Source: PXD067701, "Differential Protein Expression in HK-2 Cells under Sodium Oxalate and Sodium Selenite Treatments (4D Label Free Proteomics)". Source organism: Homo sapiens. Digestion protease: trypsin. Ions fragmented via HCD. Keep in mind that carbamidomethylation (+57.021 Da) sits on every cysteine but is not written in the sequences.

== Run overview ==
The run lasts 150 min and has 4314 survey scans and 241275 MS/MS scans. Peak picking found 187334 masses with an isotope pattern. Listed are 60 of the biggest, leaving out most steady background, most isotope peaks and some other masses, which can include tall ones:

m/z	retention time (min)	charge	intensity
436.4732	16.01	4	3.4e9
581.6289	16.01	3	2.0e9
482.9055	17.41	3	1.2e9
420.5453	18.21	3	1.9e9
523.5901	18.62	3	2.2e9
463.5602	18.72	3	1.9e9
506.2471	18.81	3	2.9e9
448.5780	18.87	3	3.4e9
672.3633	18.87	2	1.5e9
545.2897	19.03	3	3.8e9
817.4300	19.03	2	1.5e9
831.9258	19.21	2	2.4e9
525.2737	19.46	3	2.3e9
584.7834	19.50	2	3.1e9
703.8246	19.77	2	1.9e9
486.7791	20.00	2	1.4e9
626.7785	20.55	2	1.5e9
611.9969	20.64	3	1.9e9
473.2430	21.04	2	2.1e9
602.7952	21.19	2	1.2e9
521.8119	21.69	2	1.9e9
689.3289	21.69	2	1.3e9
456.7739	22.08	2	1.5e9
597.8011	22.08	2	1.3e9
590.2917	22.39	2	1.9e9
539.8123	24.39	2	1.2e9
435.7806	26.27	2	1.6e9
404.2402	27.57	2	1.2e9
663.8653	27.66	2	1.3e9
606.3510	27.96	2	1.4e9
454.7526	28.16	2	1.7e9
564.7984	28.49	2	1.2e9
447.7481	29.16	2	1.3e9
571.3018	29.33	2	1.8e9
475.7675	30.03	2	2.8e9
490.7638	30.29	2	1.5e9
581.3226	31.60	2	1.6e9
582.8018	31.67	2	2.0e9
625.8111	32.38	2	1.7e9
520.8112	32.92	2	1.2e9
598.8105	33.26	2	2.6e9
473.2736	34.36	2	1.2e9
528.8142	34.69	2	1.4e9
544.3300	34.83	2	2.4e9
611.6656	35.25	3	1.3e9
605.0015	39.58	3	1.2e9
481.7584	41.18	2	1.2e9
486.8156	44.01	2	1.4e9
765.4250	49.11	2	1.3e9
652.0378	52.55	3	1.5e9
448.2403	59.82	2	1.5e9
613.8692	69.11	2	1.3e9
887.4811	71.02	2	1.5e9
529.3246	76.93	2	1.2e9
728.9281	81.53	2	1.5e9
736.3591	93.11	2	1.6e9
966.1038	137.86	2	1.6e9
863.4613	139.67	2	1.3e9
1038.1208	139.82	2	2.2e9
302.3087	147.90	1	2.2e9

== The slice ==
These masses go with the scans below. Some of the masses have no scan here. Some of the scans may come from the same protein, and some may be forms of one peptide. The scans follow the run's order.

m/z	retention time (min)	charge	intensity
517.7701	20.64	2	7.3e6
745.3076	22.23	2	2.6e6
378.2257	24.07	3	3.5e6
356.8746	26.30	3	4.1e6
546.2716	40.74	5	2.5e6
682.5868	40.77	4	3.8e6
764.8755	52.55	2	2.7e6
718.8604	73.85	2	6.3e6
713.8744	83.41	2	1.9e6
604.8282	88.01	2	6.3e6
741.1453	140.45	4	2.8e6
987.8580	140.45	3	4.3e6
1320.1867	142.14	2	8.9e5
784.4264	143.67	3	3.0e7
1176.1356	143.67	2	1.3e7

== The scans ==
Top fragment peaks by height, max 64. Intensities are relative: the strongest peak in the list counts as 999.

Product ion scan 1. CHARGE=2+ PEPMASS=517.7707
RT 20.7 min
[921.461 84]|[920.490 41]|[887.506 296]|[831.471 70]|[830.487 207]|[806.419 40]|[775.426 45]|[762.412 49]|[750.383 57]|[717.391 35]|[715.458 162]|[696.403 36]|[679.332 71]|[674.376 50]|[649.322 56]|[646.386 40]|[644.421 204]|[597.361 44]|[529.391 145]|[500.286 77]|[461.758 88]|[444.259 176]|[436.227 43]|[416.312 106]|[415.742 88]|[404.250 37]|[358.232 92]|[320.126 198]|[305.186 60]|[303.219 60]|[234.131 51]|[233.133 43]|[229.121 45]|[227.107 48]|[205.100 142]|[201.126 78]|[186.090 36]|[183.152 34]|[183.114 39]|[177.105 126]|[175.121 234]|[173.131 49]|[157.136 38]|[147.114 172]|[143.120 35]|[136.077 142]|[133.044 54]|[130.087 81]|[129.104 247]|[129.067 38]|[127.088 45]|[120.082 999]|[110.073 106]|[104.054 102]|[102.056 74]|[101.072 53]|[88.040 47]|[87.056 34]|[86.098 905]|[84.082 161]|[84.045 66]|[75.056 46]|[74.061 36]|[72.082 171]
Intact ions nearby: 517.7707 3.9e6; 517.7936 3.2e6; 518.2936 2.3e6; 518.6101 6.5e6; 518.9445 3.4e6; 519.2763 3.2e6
Identified fragments: 147.114 (y1 +K), 305.186 (y3 +SA), 404.250 (y4 +V), 646.386 (y6 +EI), 806.419 (y7 +C), 921.461 (y8 +D), 229.121 (b2 +LD), 129.104 (y1-H2O), 130.087 (y1-NH3), 201.126 (a2), 72.082 (immonium V), 84.045 (immonium E-H2O), 84.082 (immonium K-NH3), 86.098 (immonium L/I), 88.040 (immonium D), 102.056 (immonium E), 133.044 (immonium C(cam))
Sequence: LDCEIVSAK
How sure: medium
From: Adenylyl cyclase-associated protein 1 (CAP1, Q01518) (or a close relative), if the peptide is right

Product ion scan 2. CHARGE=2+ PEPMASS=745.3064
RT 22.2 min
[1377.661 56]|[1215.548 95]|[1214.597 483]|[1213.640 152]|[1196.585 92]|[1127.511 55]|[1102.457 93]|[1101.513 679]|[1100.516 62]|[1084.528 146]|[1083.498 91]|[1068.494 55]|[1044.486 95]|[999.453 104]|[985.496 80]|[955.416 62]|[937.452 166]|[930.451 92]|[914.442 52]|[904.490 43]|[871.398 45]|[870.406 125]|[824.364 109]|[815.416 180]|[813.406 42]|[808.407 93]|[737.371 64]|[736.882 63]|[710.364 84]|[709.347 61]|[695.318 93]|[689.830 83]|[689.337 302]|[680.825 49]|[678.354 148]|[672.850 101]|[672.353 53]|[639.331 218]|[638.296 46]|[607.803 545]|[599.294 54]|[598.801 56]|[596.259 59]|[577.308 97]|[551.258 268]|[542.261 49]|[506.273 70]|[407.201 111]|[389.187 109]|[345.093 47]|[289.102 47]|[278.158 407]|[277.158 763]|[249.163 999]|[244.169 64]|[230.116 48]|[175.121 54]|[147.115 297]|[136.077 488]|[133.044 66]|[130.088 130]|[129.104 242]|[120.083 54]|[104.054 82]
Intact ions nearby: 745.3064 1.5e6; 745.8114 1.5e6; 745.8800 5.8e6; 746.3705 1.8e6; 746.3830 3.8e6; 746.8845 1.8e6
Identified fragments: 175.121 (y1 +R), 639.331 (y5), 710.364 (y6 +A), 870.406 (y7 +C), 999.453 (y8 +E), 1127.511 (y9 +Q), 345.093 (b3-H2O), 120.083 (immonium F), 133.044 (immonium C(cam)), 136.077 (immonium Y)
Sequence: DSCQECAPGFYR
How sure: fairly high
From: Laminin subunit alpha-5 (LAMA5, O15230)

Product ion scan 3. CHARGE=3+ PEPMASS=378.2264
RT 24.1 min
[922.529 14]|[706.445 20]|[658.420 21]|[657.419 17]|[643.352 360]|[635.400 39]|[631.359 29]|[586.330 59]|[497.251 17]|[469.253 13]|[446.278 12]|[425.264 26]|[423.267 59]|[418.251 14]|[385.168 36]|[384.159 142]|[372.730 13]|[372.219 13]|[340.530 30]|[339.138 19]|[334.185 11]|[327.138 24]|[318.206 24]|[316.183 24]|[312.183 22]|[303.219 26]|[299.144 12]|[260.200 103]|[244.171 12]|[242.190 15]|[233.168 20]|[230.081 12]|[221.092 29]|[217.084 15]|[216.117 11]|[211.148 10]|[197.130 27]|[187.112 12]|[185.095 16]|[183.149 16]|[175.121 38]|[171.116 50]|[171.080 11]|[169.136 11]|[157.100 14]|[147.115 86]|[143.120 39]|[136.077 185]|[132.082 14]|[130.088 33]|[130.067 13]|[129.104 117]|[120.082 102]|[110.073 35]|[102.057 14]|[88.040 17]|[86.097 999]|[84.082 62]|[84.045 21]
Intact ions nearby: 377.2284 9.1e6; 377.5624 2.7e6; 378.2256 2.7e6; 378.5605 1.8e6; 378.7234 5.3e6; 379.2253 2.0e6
Identified fragments: 175.121 (y1 +R), 312.183 (y2 +H), 425.264 (y3 +L), 635.400 (y5 +PL), 318.206 (y5++), 706.445 (y6 +A), 418.251 (y7++ +E), 922.529 (y8 +S), 340.530 (y9+++ +P), 211.148 (b2 +IP), 183.149 (a2), 372.219 (p-H2O+++), 84.045 (immonium E-H2O), 86.097 (immonium L/I), 102.057 (immonium E), 110.073 (immonium H)
Sequence: IPSEAPLLHR
How sure: medium
From: Large ribosomal subunit protein uL24m (MRPL24, Q96A35), if the peptide is right

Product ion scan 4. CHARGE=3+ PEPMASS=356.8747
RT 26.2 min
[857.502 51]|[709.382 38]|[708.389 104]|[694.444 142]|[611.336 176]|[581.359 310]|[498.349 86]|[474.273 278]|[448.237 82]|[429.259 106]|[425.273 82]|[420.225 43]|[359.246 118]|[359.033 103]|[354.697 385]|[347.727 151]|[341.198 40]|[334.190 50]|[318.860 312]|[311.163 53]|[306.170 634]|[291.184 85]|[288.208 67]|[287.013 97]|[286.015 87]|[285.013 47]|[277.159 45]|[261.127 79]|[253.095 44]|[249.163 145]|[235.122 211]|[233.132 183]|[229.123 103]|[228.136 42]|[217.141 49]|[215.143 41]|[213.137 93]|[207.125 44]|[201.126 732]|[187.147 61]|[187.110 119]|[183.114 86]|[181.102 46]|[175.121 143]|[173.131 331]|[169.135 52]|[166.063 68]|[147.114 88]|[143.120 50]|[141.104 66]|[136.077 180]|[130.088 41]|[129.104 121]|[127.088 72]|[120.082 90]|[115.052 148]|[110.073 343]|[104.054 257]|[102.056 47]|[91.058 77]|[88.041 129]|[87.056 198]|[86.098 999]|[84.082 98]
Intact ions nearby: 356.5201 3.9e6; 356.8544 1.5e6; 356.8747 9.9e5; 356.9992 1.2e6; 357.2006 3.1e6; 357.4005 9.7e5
Identified fragments: 175.121 (y1 +R), 288.208 (y2 +L), 213.137 (y3++ +H), 581.359 (y5 +GV), 291.184 (y5++), 694.444 (y6 +L), 347.727 (y6++), 429.259 (y7++ +Y), 318.860 (y8+++ +P), 115.052 (b2 +GG), 87.056 (a2), 86.098 (immonium L/I), 110.073 (immonium H), 136.077 (immonium Y)
Sequence: GGPYLGVHLR
How sure: high
From: GDP-fucose protein O-fucosyltransferase 2 (POFUT2, Q9Y2G5)

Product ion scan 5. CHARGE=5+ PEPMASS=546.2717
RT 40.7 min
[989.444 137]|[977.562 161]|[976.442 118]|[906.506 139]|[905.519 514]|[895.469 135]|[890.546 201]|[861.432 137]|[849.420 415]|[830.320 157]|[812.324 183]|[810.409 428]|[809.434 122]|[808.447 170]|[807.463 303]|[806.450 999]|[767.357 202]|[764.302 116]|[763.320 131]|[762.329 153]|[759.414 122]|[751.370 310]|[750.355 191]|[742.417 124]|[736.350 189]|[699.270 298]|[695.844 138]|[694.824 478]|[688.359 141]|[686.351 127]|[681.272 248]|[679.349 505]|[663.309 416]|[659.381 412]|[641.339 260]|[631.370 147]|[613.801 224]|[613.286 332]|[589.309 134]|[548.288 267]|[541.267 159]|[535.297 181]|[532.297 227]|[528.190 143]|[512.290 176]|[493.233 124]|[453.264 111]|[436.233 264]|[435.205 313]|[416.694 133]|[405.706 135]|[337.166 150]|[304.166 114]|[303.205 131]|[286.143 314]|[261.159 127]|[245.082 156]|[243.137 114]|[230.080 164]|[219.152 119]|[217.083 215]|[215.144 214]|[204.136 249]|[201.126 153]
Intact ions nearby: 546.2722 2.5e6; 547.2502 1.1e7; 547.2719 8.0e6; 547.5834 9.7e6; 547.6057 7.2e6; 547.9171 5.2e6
Identified fragments: 767.357 (y5), 895.469 (y6 +K), 613.286 (y9++ +SQD), 694.824 (y10++ +Y), 751.370 (y11++ +L), 493.233 (b8++), 613.801 (b10++ +QL)
Sequence: VDERPCIDQLLYSQDKHEYYR
How sure: fairly high
From: GDP-fucose protein O-fucosyltransferase 2 (POFUT2, Q9Y2G5)
Another precursor seems to contribute: AHQVVEDGYEFFAK (3+), giving 337.166 (b3), 436.233 (b4), 512.290 (y4), 641.339 (y5)

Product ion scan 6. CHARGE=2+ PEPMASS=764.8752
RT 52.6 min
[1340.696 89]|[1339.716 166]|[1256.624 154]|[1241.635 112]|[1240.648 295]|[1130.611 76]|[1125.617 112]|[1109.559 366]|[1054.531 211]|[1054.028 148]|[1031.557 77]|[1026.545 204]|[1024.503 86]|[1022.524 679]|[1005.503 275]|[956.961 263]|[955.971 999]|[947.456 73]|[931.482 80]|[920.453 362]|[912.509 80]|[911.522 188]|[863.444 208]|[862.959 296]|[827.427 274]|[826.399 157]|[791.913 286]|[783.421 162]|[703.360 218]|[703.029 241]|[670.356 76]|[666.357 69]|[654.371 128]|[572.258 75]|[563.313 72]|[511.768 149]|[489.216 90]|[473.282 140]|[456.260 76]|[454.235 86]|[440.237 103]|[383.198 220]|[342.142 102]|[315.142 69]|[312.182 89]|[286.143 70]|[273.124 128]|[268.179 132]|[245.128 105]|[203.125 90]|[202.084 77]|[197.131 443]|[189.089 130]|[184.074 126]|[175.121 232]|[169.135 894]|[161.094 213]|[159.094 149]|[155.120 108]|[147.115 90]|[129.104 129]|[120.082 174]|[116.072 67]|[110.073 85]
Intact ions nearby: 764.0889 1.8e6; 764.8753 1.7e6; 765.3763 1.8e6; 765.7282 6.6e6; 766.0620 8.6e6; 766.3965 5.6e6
Identified fragments: 175.121 (y1 +R), 666.357 (y5), 826.399 (y6 +C), 1022.524 (y8 +PV), 511.768 (y8++), 1109.559 (y9 +S), 1256.624 (y10 +F), 202.084 (b3 +GSG), 273.124 (b4 +A), 703.360 (b8), 454.235 (y7-H2O++), 1005.503 (y8-NH3), 184.074 (b3-H2O), 489.216 (b6-H2O), 245.128 (a4), 120.082 (immonium F)
Sequence: GSGAFSPVCTYLNR
How sure: high
From: Semaphorin-3C (SEMA3C, Q99985)

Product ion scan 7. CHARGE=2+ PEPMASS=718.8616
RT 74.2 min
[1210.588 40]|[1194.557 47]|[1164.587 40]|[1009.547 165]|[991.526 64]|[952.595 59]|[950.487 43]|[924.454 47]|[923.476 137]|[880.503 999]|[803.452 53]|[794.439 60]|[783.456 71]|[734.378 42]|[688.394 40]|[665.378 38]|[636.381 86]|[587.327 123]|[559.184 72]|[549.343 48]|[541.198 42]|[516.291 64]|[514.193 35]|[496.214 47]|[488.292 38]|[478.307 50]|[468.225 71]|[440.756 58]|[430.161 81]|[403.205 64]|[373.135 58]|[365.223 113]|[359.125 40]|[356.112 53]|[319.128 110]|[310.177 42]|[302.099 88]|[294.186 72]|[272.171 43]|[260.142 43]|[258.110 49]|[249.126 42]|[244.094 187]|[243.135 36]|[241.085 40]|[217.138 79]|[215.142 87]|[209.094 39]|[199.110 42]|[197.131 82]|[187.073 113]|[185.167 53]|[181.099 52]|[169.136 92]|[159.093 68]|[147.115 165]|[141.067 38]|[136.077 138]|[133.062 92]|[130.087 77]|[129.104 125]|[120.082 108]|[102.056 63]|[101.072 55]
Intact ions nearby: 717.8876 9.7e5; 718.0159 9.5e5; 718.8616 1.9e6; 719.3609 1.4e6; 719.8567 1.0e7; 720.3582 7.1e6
Identified fragments: 147.115 (y1 +K), 310.177 (y2 +Y), 665.378 (y5 +LEL), 794.439 (y6 +E), 923.476 (y7 +E), 1210.588 (y9 +TW), 129.104 (y1-H2O), 130.087 (y1-NH3), 209.094 (b2-H2O), 496.214 (b4-H2O), 102.056 (a1), 199.110 (a2), 136.077 (immonium Y), 159.093 (immonium W)
Sequence: EPTWEELELYK
How sure: fairly high
From: GDP-fucose protein O-fucosyltransferase 2 (POFUT2, Q9Y2G5)

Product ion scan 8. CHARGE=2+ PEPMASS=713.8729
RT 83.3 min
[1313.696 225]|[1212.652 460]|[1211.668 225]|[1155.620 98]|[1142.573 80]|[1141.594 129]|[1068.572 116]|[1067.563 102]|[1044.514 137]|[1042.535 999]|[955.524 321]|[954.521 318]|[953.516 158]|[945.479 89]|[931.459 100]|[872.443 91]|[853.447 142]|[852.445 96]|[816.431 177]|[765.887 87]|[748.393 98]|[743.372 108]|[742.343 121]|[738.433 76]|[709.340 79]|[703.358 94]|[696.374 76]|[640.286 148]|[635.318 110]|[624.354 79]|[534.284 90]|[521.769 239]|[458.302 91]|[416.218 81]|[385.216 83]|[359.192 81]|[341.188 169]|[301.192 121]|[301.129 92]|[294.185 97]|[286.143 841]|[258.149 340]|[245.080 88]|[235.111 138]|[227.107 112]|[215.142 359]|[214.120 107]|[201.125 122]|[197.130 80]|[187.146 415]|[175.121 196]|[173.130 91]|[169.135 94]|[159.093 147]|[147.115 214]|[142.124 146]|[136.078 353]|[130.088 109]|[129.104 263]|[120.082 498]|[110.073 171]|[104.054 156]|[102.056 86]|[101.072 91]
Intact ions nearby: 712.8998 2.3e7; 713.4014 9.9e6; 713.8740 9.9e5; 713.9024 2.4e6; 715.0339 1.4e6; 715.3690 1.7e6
Identified fragments: 147.115 (y1 +K), 301.192 (y3 +GP), 416.218 (y4 +D), 816.431 (y7 +TWI), 945.479 (y8 +E), 1042.535 (y9 +P), 521.769 (y9++), 1141.594 (y10 +V), 286.143 (b3 +DGI), 385.216 (b4 +V), 129.104 (y1-H2O), 130.088 (y1-NH3), 258.149 (a3), 102.056 (immonium E), 159.093 (immonium W)
Sequence: DGIVPETWIDGPK
How sure: high
From: Large ribosomal subunit protein uL24m (MRPL24, Q96A35)

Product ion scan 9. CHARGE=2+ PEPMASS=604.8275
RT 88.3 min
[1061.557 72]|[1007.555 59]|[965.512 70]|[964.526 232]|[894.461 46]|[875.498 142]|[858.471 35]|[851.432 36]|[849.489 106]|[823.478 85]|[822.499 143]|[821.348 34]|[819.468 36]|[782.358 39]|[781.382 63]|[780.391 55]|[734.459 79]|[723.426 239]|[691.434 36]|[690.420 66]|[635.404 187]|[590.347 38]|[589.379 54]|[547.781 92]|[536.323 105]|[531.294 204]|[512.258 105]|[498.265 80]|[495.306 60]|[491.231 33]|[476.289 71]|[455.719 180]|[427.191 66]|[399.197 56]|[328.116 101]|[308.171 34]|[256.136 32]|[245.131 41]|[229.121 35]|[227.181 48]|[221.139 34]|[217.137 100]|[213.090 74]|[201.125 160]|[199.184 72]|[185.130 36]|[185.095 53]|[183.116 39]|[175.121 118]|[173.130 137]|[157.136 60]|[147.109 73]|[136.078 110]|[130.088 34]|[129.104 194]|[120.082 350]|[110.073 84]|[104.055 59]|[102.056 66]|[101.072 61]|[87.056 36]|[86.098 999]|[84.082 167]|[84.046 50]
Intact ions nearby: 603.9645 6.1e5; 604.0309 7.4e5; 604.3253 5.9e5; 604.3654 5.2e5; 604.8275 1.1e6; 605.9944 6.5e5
Identified fragments: 175.121 (y1 +R), 536.323 (y4 +TFI), 635.404 (y5 +V), 734.459 (y6 +V), 849.489 (y7 +D), 964.526 (y8 +D), 1061.557 (y9 +P), 531.294 (y9++), 245.131 (b2 +FP), 217.137 (a2), 328.116 (int. PDD), 86.098 (immonium L/I), 120.082 (immonium F)
Sequence: FPDDVVTFIR
How sure: high
From: Semaphorin-3C (SEMA3C, Q99985)

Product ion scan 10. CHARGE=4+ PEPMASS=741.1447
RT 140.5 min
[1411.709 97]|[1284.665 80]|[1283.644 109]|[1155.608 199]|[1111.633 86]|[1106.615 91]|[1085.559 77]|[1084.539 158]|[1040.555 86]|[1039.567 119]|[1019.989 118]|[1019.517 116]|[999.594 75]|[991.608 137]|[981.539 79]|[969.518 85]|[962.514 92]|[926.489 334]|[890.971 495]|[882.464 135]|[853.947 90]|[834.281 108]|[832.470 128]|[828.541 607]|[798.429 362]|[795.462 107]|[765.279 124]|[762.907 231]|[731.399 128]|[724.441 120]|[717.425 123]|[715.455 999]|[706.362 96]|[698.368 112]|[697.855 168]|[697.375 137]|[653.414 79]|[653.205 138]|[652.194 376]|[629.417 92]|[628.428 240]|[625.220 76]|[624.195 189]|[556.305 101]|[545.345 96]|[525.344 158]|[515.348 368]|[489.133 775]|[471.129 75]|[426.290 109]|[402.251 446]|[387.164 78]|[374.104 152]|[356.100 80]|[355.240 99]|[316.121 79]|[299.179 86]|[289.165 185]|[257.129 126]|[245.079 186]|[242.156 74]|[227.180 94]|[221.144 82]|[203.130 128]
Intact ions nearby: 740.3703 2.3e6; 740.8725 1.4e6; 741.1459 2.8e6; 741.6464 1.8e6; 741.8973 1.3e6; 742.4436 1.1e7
Identified fragments: 545.345 (y5), 832.470 (y7 +TW), 969.518 (y8 +H), 1084.539 (y9 +D), 1155.608 (y10 +A), 1283.644 (y11 +Q), 1411.709 (y12 +Q), 706.362 (y12++), 762.907 (y13++ +L), 798.429 (y14++ +A), 890.971 (y16++ +GQ), 926.489 (y17++ +A), 1019.517 (y19++ +DA), 227.180 (b2 +IL), 355.240 (b3 +Q), 525.344 (b5 +AV), 653.414 (b6 +Q), 724.441 (b7 +A), 795.462 (b8 +A), 1039.567 (b10 +ED), 697.855 (y12-NH3++), 853.947 (y15-NH3++), 882.464 (y16-NH3++), 257.129 (int. AGQ)
Sequence: ILQAVQAAEDAAGQALQQADHTWATVVR
How sure: high
From: Laminin subunit alpha-5 (LAMA5, O15230)

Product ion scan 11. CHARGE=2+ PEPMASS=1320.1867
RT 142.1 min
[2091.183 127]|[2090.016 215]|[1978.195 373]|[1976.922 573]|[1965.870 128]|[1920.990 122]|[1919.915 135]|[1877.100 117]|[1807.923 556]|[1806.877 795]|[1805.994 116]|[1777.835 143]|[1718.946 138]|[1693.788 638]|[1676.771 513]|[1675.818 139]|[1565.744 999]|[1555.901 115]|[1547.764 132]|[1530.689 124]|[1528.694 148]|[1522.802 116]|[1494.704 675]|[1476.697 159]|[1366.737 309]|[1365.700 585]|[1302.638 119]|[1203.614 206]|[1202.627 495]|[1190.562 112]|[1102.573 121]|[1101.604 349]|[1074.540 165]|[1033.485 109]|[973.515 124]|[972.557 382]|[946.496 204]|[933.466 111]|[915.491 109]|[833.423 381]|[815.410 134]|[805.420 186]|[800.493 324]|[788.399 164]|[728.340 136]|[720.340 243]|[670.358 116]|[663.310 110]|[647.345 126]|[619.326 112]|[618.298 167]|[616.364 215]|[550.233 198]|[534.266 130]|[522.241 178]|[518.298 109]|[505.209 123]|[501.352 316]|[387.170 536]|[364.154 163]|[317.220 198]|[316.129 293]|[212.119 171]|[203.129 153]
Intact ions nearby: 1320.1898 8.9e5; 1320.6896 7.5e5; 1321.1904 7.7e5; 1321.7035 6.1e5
Identified fragments: 317.220 (y3 +GLK), 616.364 (y6 +DAL), 800.493 (y8 +AL), 1202.627 (y12), 1365.700 (y13 +Y), 1494.704 (y14 +E), 1565.744 (y15 +A), 1806.877 (y17 +LQ), 316.129 (b2 +WE), 387.170 (b3 +A), 550.233 (b4 +Y), 663.310 (b5 +L), 720.340 (b6 +G), 833.423 (b7 +L), 946.496 (b8 +L), 1476.697 (y14-H2O), 1547.764 (y15-H2O), 1675.818 (y16-H2O), 1676.771 (y16-NH3), 815.410 (b7-H2O), 805.420 (a7)
Sequence: WEAYLGLLQAEYTEGDALDALGLK
How sure: high
From: DNA-directed RNA polymerases I, II, and III subunit RPABC5 (POLR2L, P62875)

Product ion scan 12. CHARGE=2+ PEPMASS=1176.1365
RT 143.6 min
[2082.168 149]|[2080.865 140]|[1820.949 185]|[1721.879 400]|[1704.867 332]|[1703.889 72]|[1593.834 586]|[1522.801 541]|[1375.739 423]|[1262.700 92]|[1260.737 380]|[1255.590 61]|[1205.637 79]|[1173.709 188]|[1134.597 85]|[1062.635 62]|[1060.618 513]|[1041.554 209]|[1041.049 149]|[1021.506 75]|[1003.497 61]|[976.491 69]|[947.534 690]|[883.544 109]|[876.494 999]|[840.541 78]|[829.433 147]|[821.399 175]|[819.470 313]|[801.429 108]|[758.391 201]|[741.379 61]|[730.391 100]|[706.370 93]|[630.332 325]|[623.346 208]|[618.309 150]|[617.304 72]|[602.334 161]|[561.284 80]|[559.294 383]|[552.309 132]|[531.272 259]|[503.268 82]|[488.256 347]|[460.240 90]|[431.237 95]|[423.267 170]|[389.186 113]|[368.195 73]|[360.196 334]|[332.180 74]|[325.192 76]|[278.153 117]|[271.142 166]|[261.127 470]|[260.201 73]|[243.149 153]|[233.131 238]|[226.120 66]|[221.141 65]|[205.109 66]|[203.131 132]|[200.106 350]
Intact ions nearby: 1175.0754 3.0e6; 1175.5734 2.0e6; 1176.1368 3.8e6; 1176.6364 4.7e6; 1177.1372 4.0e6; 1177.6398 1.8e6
Identified fragments: 260.201 (y2 +LK), 423.267 (y3 +Y), 552.309 (y4 +E), 623.346 (y5 +A), 819.470 (y7 +PV), 876.494 (y8 +G), 947.534 (y9 +A), 1060.618 (y10 +L), 1173.709 (y11 +L), 1260.737 (y12 +S), 1375.739 (y13 +D), 1522.801 (y14 +F), 1593.834 (y15 +A), 1820.949 (y17 +VQ), 1041.049 (y19++ +PY), 200.106 (b3 +AGA), 271.142 (b4 +A), 368.195 (b5 +P), 531.272 (b6 +Y), 630.332 (b7 +V), 758.391 (b8 +Q), 829.433 (b9 +A), 976.491 (b10 +F), 1703.889 (y16-H2O), 1704.867 (y16-NH3), 741.379 (b8-NH3), 243.149 (a4), 503.268 (a6), 602.334 (a7), 730.391 (a8), 801.429 (a9), 226.120 (int. AGP), 233.131 (int. PY-CO), 261.127 (int. PY), 325.192 (int. AGPV), 360.196 (int. PYV), 488.256 (int. PYVQ), 559.294 (int. PYVQA), 1041.554 (y19++ iso1)
Sequence: AGAAPYVQAFDSLLAGPVAEYLK
How sure: high
From: Adenylyl cyclase-associated protein 1 (CAP1, Q01518)

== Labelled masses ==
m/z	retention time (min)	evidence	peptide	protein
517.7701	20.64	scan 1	LDCEIVSAK (uncertain)	CAP1 (or a close relative), if the peptide is right
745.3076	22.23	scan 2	DSCQECAPGFYR	LAMA5
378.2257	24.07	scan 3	IPSEAPLLHR (uncertain)	MRPL24, if the peptide is right
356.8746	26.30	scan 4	GGPYLGVHLR	POFUT2
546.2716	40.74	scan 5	VDERPCIDQLLYSQDKHEYYR	POFUT2
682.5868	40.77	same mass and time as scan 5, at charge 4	VDERPCIDQLLYSQDKHEYYR	POFUT2
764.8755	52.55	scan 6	GSGAFSPVCTYLNR	SEMA3C
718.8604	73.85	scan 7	EPTWEELELYK	POFUT2
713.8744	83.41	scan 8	DGIVPETWIDGPK	MRPL24
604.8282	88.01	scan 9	FPDDVVTFIR	SEMA3C
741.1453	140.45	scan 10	ILQAVQAAEDAAGQALQQADHTWATVVR	LAMA5
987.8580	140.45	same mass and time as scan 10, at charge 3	ILQAVQAAEDAAGQALQQADHTWATVVR	LAMA5
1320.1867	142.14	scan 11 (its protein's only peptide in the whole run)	WEAYLGLLQAEYTEGDALDALGLK	POLR2L (rests on one peptide)
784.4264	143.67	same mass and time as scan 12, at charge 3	AGAAPYVQAFDSLLAGPVAEYLK	CAP1
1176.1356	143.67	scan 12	AGAAPYVQAFDSLLAGPVAEYLK	CAP1

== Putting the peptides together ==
- Scans 2 and 10: 2 peptides of Laminin subunit alpha-5 (LAMA5, O15230). These scans cover residues 1840-1851 and 2528-2555 of its 3695 residues.
- Scans 4, 5 and 7: 3 peptides of GDP-fucose protein O-fucosyltransferase 2 (POFUT2, Q9Y2G5). These scans cover residues 156-176, 285-294 and 353-363 of its 429 residues.
- Scans 6 and 9: 2 peptides of Semaphorin-3C (SEMA3C, Q99985). These scans cover residues 131-144 and 393-402 of its 751 residues.